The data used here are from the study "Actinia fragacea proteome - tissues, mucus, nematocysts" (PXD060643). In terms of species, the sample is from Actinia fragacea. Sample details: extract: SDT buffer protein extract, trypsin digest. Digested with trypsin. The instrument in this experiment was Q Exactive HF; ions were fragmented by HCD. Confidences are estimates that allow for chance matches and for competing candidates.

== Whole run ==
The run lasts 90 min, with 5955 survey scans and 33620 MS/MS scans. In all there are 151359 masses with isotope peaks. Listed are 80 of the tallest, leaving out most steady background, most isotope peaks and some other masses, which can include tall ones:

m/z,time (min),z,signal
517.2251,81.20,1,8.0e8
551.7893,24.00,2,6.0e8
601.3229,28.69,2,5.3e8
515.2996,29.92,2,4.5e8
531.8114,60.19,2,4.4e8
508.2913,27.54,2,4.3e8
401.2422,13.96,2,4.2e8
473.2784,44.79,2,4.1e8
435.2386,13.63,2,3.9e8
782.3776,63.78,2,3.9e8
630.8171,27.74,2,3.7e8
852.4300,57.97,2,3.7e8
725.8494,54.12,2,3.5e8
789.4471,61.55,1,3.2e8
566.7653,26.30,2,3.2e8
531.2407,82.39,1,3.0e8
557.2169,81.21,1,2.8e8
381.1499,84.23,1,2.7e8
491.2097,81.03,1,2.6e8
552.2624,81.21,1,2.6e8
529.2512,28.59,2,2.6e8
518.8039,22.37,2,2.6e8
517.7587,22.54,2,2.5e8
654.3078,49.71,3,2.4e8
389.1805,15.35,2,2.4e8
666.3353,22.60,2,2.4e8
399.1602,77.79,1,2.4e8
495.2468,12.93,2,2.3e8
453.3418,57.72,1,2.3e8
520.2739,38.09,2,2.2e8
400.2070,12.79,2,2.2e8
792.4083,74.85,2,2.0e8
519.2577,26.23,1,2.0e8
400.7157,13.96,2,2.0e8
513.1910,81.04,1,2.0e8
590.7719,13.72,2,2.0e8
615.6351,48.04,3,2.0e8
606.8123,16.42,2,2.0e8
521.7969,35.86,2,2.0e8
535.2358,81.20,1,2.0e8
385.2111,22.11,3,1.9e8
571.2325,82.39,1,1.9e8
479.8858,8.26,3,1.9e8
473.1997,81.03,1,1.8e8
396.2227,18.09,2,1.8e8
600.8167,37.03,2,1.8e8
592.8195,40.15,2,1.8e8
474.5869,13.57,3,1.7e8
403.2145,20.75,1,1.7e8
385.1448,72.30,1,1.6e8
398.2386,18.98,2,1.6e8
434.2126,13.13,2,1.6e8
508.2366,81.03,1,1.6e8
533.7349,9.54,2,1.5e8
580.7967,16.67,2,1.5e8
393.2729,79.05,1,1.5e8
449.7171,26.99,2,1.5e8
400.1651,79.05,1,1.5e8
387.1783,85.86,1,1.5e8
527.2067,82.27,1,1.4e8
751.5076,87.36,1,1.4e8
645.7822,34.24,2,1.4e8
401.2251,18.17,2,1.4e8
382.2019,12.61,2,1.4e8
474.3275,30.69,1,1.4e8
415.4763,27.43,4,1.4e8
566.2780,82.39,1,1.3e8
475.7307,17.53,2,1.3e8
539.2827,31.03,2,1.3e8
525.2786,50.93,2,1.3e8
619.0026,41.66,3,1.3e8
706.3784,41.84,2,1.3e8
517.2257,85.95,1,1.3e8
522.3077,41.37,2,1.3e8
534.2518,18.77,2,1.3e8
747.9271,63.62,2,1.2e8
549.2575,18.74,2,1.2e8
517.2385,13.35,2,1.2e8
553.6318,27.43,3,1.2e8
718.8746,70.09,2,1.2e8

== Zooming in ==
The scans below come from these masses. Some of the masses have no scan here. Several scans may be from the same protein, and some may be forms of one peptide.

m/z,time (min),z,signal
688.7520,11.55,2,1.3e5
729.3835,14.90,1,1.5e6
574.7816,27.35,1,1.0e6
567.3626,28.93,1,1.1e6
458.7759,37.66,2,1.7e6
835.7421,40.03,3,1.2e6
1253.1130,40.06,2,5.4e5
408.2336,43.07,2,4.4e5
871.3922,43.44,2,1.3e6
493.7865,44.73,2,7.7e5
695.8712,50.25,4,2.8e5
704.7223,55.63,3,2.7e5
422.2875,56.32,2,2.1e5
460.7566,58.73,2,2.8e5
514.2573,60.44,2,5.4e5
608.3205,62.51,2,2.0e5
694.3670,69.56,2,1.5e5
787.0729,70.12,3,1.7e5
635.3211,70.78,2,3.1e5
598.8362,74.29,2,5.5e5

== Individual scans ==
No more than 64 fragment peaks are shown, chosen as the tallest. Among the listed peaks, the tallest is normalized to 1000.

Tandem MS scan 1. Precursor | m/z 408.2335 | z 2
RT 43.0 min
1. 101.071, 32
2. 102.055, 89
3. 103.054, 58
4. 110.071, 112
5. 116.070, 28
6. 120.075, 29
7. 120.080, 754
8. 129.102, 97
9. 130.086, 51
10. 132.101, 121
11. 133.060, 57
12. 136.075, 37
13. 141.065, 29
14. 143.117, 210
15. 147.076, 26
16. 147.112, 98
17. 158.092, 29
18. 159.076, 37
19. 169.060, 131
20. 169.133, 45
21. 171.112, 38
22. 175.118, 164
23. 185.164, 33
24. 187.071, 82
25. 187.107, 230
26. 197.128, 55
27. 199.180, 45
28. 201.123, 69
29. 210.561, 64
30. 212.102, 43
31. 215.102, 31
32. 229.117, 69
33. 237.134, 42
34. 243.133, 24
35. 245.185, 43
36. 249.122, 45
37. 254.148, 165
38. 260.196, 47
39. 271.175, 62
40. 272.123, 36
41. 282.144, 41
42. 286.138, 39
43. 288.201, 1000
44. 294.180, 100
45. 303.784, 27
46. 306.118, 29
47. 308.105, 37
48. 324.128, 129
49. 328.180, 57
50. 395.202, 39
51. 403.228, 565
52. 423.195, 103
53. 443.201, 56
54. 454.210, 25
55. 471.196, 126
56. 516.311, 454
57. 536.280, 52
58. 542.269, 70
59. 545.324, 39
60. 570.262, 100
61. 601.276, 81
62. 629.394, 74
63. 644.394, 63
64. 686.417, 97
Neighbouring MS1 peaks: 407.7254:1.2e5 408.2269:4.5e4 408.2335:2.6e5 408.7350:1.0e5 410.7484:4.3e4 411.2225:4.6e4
Fragment assignments:
y2+ 288.201
y3+ 403.228
y4+ 516.311
GI-CO internal 143.117
y1+ 175.118
b2-H2O+ 169.060
y6+ 686.417
a1+ 102.055
b2+ 187.071
y5+ 629.394
LD internal 229.117
LD-CO internal 201.123
y2-NH3+ 271.175
b3-H2O+ 282.144
GI internal 171.112
a2+ 159.076
y1-NH3+ 158.092
Top hit: EGILDLR
Confidence: firm

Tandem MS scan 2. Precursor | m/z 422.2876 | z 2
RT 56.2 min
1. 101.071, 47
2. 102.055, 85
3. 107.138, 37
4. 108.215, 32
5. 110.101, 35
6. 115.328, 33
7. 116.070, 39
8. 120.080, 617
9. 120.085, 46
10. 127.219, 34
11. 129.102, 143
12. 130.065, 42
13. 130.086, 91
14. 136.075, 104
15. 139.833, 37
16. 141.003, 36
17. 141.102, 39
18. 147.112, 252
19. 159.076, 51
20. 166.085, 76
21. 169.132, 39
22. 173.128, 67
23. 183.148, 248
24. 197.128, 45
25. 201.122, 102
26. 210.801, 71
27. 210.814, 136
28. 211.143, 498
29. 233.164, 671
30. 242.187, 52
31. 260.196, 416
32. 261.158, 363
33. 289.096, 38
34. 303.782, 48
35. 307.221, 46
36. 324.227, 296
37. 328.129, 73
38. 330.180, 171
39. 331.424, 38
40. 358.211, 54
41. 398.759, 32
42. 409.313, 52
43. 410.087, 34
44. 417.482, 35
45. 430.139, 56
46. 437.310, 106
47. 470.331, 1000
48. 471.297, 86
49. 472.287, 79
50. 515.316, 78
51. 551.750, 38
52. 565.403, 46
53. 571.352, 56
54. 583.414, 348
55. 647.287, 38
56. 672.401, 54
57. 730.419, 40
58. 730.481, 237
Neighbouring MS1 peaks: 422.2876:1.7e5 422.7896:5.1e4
Fragment assignments:
y4+ 470.331
a2+ 233.164
immonium F 120.080
IP internal 211.143
y2+ 260.196
b2+ 261.158
y5+ 583.414
IPI internal 324.227
y1+ 147.112
IP-CO internal 183.148
y6+ 730.481
y1-H2O+ 129.102
IPII internal 437.310
y1-NH3+ 130.086
b4+ 471.297
FIP internal 358.211
y2-H2O+ 242.187
Top hit: IFIPIIK
Confidence: firm

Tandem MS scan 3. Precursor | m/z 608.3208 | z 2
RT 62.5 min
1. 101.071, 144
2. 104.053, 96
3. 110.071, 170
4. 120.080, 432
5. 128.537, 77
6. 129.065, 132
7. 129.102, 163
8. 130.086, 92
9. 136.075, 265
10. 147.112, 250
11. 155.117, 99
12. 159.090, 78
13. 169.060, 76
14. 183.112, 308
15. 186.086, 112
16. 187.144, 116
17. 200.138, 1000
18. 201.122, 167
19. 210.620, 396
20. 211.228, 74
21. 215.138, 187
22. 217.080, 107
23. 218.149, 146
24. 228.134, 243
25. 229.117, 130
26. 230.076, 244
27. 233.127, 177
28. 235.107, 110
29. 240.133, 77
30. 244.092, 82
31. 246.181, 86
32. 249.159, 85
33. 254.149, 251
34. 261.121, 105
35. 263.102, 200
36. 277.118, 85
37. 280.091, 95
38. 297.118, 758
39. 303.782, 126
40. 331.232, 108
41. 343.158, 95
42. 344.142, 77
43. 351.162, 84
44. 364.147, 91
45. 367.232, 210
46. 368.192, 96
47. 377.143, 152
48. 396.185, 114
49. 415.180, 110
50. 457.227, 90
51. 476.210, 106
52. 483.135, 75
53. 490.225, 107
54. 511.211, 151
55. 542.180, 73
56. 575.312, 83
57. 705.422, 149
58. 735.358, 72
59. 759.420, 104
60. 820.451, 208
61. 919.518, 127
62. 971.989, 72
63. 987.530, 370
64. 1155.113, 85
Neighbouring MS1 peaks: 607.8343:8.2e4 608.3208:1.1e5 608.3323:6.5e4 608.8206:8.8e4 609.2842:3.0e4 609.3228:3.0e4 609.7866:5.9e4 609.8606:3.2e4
Fragment assignments:
y2-H2O+ 200.138
b3+ 297.118
immonium F 120.080
y1+ 147.112
y7+ 820.451
y2-NH3+ 201.122
y1-H2O+ 129.102
DFN internal 377.143
b5+ 511.211
y6+ 705.422
y2+ 218.149
immonium Q 101.071
y8+ 919.518
b4+ 396.185
y3+ 331.232
QVDF internal 490.225
VDFN internal 476.210
a4+ 368.192
b3-NH3+ 280.091
QVD internal 343.158
y1-NH3+ 130.086
b2+ 169.060
Top hit: [-17.0265]-QGQVDFNIIAK
Confidence: firm

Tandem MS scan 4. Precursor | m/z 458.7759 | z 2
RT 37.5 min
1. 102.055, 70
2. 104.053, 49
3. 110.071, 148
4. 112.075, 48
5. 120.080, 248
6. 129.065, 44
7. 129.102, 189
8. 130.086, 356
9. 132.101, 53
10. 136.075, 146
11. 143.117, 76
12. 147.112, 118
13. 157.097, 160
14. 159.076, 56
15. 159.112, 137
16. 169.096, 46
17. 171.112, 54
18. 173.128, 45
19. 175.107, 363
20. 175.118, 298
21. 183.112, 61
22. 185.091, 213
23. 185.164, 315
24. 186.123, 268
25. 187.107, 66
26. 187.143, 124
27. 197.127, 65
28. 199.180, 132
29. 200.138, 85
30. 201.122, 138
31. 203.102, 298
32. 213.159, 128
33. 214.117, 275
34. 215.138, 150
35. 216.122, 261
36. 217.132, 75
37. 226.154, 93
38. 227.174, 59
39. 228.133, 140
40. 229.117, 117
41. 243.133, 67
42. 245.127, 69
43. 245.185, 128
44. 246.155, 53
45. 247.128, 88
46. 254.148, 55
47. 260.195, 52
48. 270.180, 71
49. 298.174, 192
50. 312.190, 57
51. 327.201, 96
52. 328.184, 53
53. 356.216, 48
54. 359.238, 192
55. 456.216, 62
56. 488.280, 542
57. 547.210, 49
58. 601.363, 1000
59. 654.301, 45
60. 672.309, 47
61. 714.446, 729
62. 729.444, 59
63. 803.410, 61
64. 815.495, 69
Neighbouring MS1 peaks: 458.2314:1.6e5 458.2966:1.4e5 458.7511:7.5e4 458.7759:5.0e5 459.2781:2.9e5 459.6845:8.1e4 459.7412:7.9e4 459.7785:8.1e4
Fragment assignments:
y5+ 601.363
y6+ 714.446
y4+ 488.280
a2+ 175.107
b2+ 203.102
y1+ 175.118
b2-H2O+ 185.091
b3-H2O+ 298.174
y3+ 359.238
TI internal 215.138
II-CO internal 199.180
TI-CO internal 187.143
immonium E 102.055
y7+ 815.495
IE internal 243.133
TI-H2O internal 197.127
II internal 227.174
y2+ 246.155
IIE internal 356.216
Top hit: TTIIELAR
Confidence: firm

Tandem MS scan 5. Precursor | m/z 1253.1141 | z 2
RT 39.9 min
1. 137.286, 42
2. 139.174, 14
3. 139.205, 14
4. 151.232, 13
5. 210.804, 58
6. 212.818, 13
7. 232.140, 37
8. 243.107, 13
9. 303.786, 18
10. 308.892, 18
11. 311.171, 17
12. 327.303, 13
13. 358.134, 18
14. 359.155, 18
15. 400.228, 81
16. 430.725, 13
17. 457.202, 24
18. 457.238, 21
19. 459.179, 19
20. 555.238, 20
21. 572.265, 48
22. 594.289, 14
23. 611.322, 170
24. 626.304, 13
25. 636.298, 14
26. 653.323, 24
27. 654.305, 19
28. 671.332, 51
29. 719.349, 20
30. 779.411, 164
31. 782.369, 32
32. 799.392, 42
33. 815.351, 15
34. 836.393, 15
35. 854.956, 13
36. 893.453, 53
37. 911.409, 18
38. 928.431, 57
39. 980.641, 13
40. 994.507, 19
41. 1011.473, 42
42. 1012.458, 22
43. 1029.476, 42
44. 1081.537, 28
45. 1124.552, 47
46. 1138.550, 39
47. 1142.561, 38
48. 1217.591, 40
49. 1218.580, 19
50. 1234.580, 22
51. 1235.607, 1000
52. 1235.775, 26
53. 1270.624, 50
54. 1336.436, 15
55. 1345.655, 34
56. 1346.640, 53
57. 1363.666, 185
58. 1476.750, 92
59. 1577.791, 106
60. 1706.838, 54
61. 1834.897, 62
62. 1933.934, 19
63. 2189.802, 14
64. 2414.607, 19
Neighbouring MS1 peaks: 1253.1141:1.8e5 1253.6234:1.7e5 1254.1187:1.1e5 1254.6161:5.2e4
Fragment assignments:
y13+ 1235.607
y14+ 1363.666
y6+ 611.322
y8+ 779.411
y16+ 1577.791
y15+ 1476.750
y4+ 400.228
y18+ 1834.897
b8+ 928.431
y17+ 1706.838
y9+ 893.453
y14-NH3+ 1346.640
b6+ 671.332
b11+ 1270.624
b5+ 572.265
b10-H2O+ 1124.552
b7+ 799.392
b9+ 1029.476
b9-H2O+ 1011.473
y13-H2O+ 1217.591
y12+ 1138.550
b10+ 1142.561
y2+ 232.140
y14-H2O+ 1345.655
b7-NH3+ 782.369
y11+ 1081.537
NQDV internal 457.202
b6-H2O+ 653.323
b9-NH3+ 1012.458
b4+ 457.238
b5-NH3+ 555.238
y13-NH3+ 1218.580
b6-NH3+ 654.305
TNQD internal 459.179
y10+ 994.507
NQD internal 358.134
b8-NH3+ 911.409
QET internal 359.155
b3-H2O+ 311.171
y6-NH3+ 594.289
NQ internal 243.107
Top hit: LTNQDVQETLQPGSTNPAPNPAGR
Confidence: firm

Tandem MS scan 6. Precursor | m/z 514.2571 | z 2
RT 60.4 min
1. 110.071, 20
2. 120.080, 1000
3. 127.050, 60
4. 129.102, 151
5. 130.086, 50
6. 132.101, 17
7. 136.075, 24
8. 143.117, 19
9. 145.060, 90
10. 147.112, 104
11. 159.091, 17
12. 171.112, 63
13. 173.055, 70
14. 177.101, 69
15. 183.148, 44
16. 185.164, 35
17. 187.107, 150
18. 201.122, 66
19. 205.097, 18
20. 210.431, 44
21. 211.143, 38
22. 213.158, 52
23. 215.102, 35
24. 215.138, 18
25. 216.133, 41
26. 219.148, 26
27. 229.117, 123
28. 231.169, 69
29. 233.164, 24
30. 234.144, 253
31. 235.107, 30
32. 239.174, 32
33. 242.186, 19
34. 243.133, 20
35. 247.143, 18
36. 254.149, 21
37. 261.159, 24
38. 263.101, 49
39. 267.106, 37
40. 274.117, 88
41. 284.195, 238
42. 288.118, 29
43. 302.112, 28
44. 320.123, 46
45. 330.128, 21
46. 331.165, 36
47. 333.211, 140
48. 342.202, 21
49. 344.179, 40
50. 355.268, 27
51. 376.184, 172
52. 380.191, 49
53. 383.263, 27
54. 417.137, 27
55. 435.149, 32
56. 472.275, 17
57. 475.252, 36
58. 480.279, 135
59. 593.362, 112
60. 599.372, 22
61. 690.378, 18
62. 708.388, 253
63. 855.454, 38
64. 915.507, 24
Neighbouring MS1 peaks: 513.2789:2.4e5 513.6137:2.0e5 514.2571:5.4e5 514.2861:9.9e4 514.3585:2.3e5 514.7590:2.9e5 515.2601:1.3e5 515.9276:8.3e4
Fragment assignments:
immonium F 120.080
y6+ 708.388
y2+ 234.144
FDL internal 376.184
y1-H2O+ 129.102
VS internal 187.107
y3+ 333.211
y4+ 480.279
DL internal 229.117
y5+ 593.362
y1+ 147.112
a2+ 145.060
b2+ 173.055
GF-CO internal 177.101
DL-CO internal 201.122
y1-NH3+ 130.086
FD internal 263.101
b3+ 320.123
y2-H2O+ 216.133
y7+ 855.454
DLFV internal 475.252
b4+ 435.149
FD-CO internal 235.107
b3-H2O+ 302.112
b4-H2O+ 417.137
FV-CO internal 219.148
LF internal 261.159
LF-CO internal 233.164
y6-H2O+ 690.378
FV internal 247.143
GF internal 205.097
Top hit: DGFDLFVSK
Confidence: firm

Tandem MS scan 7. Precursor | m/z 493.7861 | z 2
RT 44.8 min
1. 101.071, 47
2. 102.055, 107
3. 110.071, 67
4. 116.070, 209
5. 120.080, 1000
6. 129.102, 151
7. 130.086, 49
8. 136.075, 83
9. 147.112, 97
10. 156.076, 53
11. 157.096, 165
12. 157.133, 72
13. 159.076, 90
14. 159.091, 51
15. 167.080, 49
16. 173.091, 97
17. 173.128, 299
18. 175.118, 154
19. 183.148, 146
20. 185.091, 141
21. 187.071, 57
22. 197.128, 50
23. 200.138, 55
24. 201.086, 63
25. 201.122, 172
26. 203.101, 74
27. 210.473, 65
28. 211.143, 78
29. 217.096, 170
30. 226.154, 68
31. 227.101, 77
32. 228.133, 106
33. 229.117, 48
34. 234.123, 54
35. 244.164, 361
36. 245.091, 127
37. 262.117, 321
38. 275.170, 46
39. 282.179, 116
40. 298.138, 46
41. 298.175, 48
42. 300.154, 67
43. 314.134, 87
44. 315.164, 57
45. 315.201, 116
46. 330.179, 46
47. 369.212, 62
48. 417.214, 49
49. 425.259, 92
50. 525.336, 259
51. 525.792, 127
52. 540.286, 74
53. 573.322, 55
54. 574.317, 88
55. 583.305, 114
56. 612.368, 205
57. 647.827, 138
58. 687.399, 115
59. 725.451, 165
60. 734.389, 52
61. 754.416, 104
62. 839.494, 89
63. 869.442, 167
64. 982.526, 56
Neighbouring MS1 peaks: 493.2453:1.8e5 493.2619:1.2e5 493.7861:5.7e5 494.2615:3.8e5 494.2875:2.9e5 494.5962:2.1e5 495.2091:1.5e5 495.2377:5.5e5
Fragment assignments:
immonium F 120.080
y2+ 244.164
b2+ 262.117
y5+ 525.336
y6+ 612.368
y7+ 725.451
y1-H2O+ 129.102
b2-NH3+ 245.091
PLA internal 282.179
y3+ 315.201
y1+ 147.112
y8+ 839.494
y2-H2O+ 226.154
SPLA internal 369.212
NLS internal 315.164
a2+ 234.123
y1-NH3+ 130.086
y3-NH3+ 298.175
Top hit: FNLSPLAPK
Confidence: firm

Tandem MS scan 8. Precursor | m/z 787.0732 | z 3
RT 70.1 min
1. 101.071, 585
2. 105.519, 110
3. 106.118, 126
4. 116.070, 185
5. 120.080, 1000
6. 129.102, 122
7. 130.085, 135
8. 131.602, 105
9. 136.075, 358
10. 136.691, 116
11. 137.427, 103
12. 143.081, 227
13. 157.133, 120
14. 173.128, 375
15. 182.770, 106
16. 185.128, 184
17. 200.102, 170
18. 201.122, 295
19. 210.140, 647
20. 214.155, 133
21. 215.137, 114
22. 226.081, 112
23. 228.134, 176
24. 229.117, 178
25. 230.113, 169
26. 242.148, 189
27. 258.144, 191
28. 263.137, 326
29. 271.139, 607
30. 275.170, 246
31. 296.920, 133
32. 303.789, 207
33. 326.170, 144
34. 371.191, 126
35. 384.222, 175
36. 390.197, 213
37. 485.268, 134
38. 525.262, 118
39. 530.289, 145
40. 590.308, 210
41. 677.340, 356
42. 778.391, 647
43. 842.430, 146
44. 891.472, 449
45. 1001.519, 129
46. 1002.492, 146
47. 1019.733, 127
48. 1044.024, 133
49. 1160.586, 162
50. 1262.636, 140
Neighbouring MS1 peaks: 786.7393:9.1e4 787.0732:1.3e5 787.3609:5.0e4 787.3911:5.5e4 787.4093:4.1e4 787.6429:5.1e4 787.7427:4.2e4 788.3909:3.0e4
Fragment assignments:
y7+ 778.391
b3+ 271.139
immonium Q 101.071
y8+ 891.472
y6+ 677.340
y2+ 275.170
b2+ 143.081
y3+ 390.197
y5+ 590.308
y2-NH3+ 258.144
b4+ 384.222
y1-NH3+ 130.085
b5+ 485.268
y9-H2O+ 1001.519
QLE internal 371.191
y1-H2O+ 129.102
Top hit: AAQITQLEELNQQLTSSLDQK via the M+1 peak
Confidence: fair
Also possible: AAQITQLEELN[+0.9840]QQLTSSLDQK - speculative
The extra dalton could be deamidation or an isotope peak.

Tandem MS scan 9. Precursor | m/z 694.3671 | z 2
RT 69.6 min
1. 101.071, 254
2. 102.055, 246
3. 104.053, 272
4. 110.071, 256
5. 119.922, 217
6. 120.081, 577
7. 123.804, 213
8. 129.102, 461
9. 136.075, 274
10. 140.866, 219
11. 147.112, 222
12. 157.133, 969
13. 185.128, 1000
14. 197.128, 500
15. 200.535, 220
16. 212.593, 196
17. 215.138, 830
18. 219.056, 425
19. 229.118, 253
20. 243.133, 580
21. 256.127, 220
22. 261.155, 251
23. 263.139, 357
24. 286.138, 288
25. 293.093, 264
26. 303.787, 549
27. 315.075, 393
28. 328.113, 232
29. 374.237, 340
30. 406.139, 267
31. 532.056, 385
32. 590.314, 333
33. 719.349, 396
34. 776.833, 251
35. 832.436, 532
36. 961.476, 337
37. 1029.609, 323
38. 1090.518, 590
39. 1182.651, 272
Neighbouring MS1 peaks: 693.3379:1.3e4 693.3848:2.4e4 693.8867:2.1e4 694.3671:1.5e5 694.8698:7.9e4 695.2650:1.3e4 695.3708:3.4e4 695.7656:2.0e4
Fragment assignments:
b2+ 185.128
a2+ 157.133
y9+ 1090.518
y7+ 832.436
y1-H2O+ 129.102
y6+ 719.349
y3+ 374.237
y8+ 961.476
y5+ 590.314
y2+ 261.155
immonium E 102.055
y1+ 147.112
Top hit: ALLEELESELNK
Confidence: firm

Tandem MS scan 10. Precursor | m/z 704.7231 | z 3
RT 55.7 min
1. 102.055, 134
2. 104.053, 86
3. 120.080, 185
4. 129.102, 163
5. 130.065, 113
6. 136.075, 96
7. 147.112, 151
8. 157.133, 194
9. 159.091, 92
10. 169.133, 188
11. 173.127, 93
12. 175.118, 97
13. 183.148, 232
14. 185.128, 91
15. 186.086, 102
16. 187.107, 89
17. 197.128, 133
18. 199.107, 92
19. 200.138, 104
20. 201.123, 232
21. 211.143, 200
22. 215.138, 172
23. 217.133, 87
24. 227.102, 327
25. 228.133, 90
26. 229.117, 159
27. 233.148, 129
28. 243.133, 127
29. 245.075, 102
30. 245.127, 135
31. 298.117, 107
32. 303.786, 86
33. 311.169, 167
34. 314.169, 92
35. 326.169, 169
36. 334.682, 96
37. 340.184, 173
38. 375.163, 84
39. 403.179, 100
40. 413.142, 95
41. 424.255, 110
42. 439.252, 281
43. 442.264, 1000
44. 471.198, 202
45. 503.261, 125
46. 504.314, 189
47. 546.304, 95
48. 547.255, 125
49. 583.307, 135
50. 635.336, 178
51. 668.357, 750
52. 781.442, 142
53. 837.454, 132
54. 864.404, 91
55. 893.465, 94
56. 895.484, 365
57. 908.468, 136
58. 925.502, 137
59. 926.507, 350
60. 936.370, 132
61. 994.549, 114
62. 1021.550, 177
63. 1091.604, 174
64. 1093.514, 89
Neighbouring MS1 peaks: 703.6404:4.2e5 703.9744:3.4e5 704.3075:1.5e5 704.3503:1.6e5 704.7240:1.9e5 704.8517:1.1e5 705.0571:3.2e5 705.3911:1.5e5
Fragment assignments:
y4+ 442.264
y6+ 668.357
y8+ 895.484
PE internal 227.102
b4+ 439.252
a2+ 183.148
EV-CO internal 201.123
b2+ 211.143
VP-CO internal 169.133
b9+ 1021.550
y10+ 1091.604
b3+ 340.184
y6-NH3++ 326.169
PVN internal 311.169
y1-H2O+ 129.102
EV internal 229.117
y1+ 147.112
y7+ 781.442
b8+ 908.468
PKEDL internal 583.307
immonium E 102.055
VP internal 197.128
y15++ 837.454
y9+ 994.549
y4-H2O+ 424.255
NL-CO internal 200.138
ED internal 245.075
y6++ 334.682
y10++ 546.304
PT internal 199.107
NL internal 228.133
Top hit: LPEVPKEDLPVNLPEPPTK
Confidence: firm

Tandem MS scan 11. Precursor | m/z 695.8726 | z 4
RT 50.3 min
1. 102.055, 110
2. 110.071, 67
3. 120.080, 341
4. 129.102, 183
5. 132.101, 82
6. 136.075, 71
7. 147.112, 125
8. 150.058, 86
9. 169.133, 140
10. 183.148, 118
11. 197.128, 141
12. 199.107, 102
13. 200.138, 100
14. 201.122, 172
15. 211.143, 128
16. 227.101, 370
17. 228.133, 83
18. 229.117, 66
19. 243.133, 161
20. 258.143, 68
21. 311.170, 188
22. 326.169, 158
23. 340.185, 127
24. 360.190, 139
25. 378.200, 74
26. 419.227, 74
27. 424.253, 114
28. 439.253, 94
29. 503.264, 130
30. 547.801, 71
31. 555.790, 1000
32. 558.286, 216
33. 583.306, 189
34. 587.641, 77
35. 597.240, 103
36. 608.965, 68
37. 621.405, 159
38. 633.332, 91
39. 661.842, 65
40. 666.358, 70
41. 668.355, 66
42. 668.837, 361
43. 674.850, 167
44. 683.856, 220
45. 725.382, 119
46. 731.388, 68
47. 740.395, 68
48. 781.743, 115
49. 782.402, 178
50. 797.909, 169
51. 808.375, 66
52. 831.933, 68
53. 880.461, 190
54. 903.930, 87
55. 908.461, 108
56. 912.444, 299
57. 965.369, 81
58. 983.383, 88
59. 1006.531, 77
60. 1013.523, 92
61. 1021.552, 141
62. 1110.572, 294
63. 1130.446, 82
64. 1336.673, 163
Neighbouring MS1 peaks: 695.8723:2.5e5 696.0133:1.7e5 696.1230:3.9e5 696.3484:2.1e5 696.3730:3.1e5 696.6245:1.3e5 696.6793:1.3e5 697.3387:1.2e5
Relative to scan 10, this peptide measures about 668.31 Da heavier. Recurring here: scan 10's b2+, b3+, b4+, b8+, b9+ and y1+. Moved by the same mass, divided by the ion's charge: that scan's y4+ to 1110.572 (y10+ here), y6+ to 1336.673 (y12+ here), y6++ to 668.837 (y12++ here), y10++ to 880.461 (y16++ here).
Fragment assignments:
y10++ 555.790
y12++ 668.837
y10+ 1110.572
y5+ 558.286
y16++ 880.461
PKEDL internal 583.306
PVN internal 311.170
y1-H2O+ 129.102
y14++ 782.402
y12+ 1336.673
PEV internal 326.169
b9+ 1021.552
b2+ 211.143
b3+ 340.185
y1+ 147.112
y13++ 725.382
a2+ 183.148
LPVN internal 424.253
immonium E 102.055
b8+ 908.461
b4+ 439.253
y9+ 1013.523
b12++ 666.358
y15++ 831.933
y2-H2O+ 258.143
Top hit: LPEVPKEDLPVNLPEPPTKEPGQEK
Confidence: firm

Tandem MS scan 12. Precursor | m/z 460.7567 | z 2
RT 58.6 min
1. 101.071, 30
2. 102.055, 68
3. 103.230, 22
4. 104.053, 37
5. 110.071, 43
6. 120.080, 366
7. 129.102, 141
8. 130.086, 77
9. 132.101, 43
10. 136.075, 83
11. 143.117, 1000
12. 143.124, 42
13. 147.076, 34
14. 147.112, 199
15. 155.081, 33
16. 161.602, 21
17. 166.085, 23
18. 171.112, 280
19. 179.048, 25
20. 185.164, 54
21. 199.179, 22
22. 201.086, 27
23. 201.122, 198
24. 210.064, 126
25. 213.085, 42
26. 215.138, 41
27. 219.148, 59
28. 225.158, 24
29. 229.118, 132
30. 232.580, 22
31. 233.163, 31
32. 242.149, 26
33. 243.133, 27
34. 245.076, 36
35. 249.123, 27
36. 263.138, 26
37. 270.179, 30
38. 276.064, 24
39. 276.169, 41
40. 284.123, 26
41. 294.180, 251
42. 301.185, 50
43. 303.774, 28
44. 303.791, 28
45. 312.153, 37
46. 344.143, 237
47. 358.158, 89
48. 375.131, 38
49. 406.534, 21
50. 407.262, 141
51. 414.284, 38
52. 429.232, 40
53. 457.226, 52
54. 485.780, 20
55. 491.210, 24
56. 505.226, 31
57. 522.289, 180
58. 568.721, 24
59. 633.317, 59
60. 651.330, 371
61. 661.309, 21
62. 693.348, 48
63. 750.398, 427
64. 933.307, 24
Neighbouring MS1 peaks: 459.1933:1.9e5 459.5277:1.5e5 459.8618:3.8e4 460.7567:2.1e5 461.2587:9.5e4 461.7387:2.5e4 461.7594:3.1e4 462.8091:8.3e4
Fragment assignments:
a2+ 143.117
y6+ 750.398
y5+ 651.330
immonium F 120.080
b2+ 171.112
y2+ 294.180
VED internal 344.143
y1+ 147.112
VE-CO internal 201.122
y4+ 522.289
y1-H2O+ 129.102
y3+ 407.262
VE internal 229.118
EDL internal 358.158
y1-NH3+ 130.086
immonium E 102.055
y5-H2O+ 633.317
LVED internal 457.226
y2-H2O+ 276.169
ED internal 245.076
EDLF internal 505.226
b3+ 270.179
Top hit: GLVEDLFK
Confidence: firm

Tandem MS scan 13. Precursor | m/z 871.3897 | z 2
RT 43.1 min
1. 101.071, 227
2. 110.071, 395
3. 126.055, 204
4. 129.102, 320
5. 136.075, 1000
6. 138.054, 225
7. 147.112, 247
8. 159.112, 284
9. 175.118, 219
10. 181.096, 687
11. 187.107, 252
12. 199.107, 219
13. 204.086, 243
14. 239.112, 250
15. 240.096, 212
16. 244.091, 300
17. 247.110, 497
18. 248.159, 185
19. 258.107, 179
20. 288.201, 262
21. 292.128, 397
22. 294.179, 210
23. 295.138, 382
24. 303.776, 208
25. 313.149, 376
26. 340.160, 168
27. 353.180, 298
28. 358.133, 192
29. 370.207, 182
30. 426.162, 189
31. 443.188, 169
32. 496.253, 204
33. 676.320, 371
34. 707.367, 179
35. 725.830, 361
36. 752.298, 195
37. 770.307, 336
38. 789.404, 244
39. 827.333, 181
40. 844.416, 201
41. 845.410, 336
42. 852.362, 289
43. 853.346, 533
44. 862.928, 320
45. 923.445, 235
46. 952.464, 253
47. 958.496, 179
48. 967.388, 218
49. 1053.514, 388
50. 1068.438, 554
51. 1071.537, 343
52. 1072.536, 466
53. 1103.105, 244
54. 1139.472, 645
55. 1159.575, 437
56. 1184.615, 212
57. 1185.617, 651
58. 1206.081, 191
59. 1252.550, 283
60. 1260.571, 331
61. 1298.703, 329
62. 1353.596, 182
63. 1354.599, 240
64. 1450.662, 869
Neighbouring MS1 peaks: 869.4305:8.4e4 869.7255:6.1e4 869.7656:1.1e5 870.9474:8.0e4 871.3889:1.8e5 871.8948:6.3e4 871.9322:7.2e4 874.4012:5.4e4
Fragment assignments: nothing assigned
Top hit: no peptide assigned

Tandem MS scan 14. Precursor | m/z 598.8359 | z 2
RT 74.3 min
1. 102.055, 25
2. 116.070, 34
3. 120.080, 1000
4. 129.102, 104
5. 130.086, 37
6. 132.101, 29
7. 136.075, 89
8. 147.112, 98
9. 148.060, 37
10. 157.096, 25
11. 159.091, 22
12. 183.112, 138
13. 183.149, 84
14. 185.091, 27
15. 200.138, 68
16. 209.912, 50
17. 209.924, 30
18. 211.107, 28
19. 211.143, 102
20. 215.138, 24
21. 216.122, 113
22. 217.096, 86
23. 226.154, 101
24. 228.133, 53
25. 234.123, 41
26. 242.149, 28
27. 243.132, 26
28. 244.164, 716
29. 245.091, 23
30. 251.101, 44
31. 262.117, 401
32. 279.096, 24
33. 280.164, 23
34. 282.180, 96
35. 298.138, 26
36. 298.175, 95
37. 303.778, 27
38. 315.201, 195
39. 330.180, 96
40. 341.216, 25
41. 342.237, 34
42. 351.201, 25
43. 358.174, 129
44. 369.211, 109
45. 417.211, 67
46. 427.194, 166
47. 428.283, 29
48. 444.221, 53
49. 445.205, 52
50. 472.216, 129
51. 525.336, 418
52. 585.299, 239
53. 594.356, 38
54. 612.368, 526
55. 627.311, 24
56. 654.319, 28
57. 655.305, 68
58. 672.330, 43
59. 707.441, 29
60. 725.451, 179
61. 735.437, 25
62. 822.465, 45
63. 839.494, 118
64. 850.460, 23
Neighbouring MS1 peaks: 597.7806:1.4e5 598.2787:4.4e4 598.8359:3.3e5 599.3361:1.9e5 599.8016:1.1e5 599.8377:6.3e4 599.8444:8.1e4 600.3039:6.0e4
Against scan 7, this peptide measures about 210.10 Da heavier. Shared peaks include scan 7's y1+, y2+, y3+, y5+, y6+, y7+ and y8+. Moved by the same mass: scan 7's b2+ to 472.216 (b4+ here).
Fragment assignments:
immonium F 120.080
y2+ 244.164
y6+ 612.368
y5+ 525.336
FN internal 262.117
b5+ 585.299
y3+ 315.201
y7+ 725.451
a2+ 183.112
b4+ 472.216
b3+ 358.174
y8+ 839.494
SPLA internal 369.211
y1-H2O+ 129.102
PL internal 211.143
y2-H2O+ 226.154
y1+ 147.112
PLA internal 282.180
a3+ 330.180
y3-NH3+ 298.175
PL-CO internal 183.149
NL-CO internal 200.138
b6-NH3+ 655.305
NL internal 228.133
a4+ 444.221
y8-NH3+ 822.465
b6+ 672.330
FN-CO internal 234.123
y6-H2O+ 594.356
y1-NH3+ 130.086
y4+ 428.283
y7-H2O+ 707.441
b6-H2O+ 654.319
b2+ 211.107
SP internal 185.091
SP-CO internal 157.096
Top hit: [-17.0265]-QVFNLSPLAPK
Confidence: firm

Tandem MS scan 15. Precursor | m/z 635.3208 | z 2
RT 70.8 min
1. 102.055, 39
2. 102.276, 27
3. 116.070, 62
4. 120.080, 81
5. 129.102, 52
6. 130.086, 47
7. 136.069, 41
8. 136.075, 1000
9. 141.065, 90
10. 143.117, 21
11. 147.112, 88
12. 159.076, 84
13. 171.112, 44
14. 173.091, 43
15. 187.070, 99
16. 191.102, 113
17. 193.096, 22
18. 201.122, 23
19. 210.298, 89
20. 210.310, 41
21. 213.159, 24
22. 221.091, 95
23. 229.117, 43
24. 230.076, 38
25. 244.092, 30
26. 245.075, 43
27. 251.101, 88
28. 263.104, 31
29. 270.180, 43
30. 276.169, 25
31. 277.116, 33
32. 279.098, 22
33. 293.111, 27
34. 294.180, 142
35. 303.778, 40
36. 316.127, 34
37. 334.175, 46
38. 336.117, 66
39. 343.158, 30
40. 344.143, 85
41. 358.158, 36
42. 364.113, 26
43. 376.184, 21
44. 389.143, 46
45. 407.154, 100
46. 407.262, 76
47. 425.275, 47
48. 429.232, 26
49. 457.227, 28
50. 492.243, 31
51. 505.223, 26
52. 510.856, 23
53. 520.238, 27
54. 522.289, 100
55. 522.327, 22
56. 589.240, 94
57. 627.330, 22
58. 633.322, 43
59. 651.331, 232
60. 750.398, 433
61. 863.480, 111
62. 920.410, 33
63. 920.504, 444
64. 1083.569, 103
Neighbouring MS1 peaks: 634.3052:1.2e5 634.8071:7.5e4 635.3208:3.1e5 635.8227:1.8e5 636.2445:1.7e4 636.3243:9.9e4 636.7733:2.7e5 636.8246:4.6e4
Against scan 12, the neutral mass is about 349.13 Da heavier. Shared peaks include that scan's y1+, y2+, y3+, y4+, y5+ and y6+. Shifted by that mass: scan 12's b2+ to 520.238 (b5+ here).
Fragment assignments:
immonium Y 136.075
y8+ 920.504
y6+ 750.398
y5+ 651.331
y2+ 294.180
y7+ 863.480
y9+ 1083.569
b4+ 407.154
y4+ 522.289
b2+ 187.070
YG internal 221.091
y1+ 147.112
DY-CO internal 251.101
VED internal 344.143
a2+ 159.076
immonium F 120.080
y3+ 407.262
DYG internal 336.117
y1-H2O+ 129.102
y1-NH3+ 130.086
b4-H2O+ 389.143
YGL internal 334.175
GL internal 171.112
y5-H2O+ 633.322
VE internal 229.117
ED internal 245.075
GLV internal 270.180
immonium E 102.055
EDL internal 358.158
a5+ 492.243
LVED internal 457.227
b5+ 520.238
EDLF internal 505.223
y2-H2O+ 276.169
LV internal 213.159
VE-CO internal 201.122
YG-CO internal 193.096
DY internal 279.098
DLF internal 376.184
GL-CO internal 143.117
Top hit: ADYGLVEDLFK
Confidence: firm

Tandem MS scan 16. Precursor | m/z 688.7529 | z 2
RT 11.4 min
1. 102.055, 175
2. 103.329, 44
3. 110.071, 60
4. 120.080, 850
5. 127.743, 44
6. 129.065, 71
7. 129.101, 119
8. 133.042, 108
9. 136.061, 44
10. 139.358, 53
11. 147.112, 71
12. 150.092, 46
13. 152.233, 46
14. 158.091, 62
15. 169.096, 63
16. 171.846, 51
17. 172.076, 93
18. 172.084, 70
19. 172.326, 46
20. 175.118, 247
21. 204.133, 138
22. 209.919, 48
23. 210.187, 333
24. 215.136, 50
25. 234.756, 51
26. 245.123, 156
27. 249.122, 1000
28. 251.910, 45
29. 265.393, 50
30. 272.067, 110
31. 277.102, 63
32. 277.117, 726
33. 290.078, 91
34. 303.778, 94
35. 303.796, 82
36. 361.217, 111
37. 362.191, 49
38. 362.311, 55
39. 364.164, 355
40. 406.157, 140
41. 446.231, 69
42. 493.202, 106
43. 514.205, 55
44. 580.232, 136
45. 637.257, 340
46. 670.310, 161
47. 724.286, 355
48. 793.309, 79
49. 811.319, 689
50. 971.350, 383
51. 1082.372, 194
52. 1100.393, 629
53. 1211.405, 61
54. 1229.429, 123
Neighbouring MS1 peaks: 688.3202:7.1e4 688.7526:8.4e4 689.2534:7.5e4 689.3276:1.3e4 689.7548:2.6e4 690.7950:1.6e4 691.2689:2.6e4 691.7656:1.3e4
Fragment assignments:
a2+ 249.122
immonium F 120.080
b2+ 277.117
y8+ 811.319
y10+ 1100.393
y9+ 971.350
y3+ 364.164
y7+ 724.286
y6+ 637.257
y10-H2O+ 1082.372
immonium E 102.055
b3+ 406.157
y2+ 204.133
y5+ 580.232
y11+ 1229.429
y1-H2O+ 129.101
EC[+57.0215]-H2O internal 272.067
immonium C(cam) 133.042
y4+ 493.202
EC[+57.0215] internal 290.078
y8-H2O+ 793.309
y1+ 147.112
Top hit: FEEC[+57.0215]SSGSEC[+57.0215]GK
Confidence: firm

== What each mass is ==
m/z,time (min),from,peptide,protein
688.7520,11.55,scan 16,FEEC[+57.0215]SSGSEC[+57.0215]GK,Uncharacterized protein LOC116295612 (A0A6P8I3E8)
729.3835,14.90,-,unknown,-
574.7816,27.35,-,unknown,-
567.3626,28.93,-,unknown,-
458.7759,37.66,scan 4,TTIIELAR,Adenosine deaminase (A0A6P8HN78)
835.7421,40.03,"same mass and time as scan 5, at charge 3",LTNQDVQETLQPGSTNPAPNPAGR,Uncharacterized protein LOC116295612 (A0A6P8I3E8)
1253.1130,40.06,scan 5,LTNQDVQETLQPGSTNPAPNPAGR,Uncharacterized protein LOC116295612 (A0A6P8I3E8)
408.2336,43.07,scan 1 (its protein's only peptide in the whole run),EGILDLR,Arylsulfatase B-like (A0A6P8HWM8) (rests on one peptide)
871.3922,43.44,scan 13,unknown,-
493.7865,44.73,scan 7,FNLSPLAPK,Uncharacterized protein LOC116288635 (A0A6P8H4P1)
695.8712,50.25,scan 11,LPEVPKEDLPVNLPEPPTKEPGQEK,Charged multivesicular body protein 6-A-like (A0A6P8HXS1)
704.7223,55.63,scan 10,LPEVPKEDLPVNLPEPPTK,Charged multivesicular body protein 6-A-like (A0A6P8HXS1)
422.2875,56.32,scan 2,IFIPIIK,Adenosine deaminase (A0A6P8HN78)
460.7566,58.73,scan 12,GLVEDLFK,Electron transfer flavoprotein subunit alpha (A0A6P8HXJ6)
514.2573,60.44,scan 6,DGFDLFVSK,Uncharacterized protein LOC116288635 (A0A6P8H4P1)
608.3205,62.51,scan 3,[-17.0265]-QGQVDFNIIAK,Adenosine deaminase (A0A6P8HN78)
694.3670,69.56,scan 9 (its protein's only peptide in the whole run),ALLEELESELNK,Uncharacterized protein LOC116308018 (A0A6P8J2L3) (rests on one peptide)
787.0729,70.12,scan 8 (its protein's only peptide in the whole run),AAQITQLEELNQQLTSSLDQK via the M+1 peak (uncertain),non-specific serine/threonine protein kinase (A0A6P8IWV1) (rests on one peptide)
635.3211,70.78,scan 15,ADYGLVEDLFK,Electron transfer flavoprotein subunit alpha (A0A6P8HXJ6)
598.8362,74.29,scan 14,[-17.0265]-QVFNLSPLAPK,Uncharacterized protein LOC116288635 (A0A6P8H4P1)

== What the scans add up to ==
- Scans 2, 3 and 4: 3 peptides of Adenosine deaminase (LOC116293184, A0A6P8HN78, Actinia tenebrosa). These scans cover residues 58-65, 104-110 and 175-185 of its 402 residues.
- Scans 5 and 16: 2 peptides of Uncharacterized protein LOC116295612 (LOC116295612, A0A6P8I3E8, Actinia tenebrosa). These scans cover residues 17-28 and 94-117 of its 195 residues.
- Scans 6, 7 and 14: 3 peptides of Uncharacterized protein LOC116288635 (LOC116288635, A0A6P8H4P1, Actinia tenebrosa). These scans cover residues 52-62 and 87-95 of its 265 residues.
- Scans 10 and 11: 2 peptides of Charged multivesicular body protein 6-A-like (LOC116296289, A0A6P8HXS1, Actinia tenebrosa). These scans cover residues 174-198 of its 213 residues.
- Scans 12 and 15: 2 peptides of Electron transfer flavoprotein subunit alpha (LOC116297087, A0A6P8HXJ6, Actinia tenebrosa). These scans cover residues 320-330 of its 339 residues.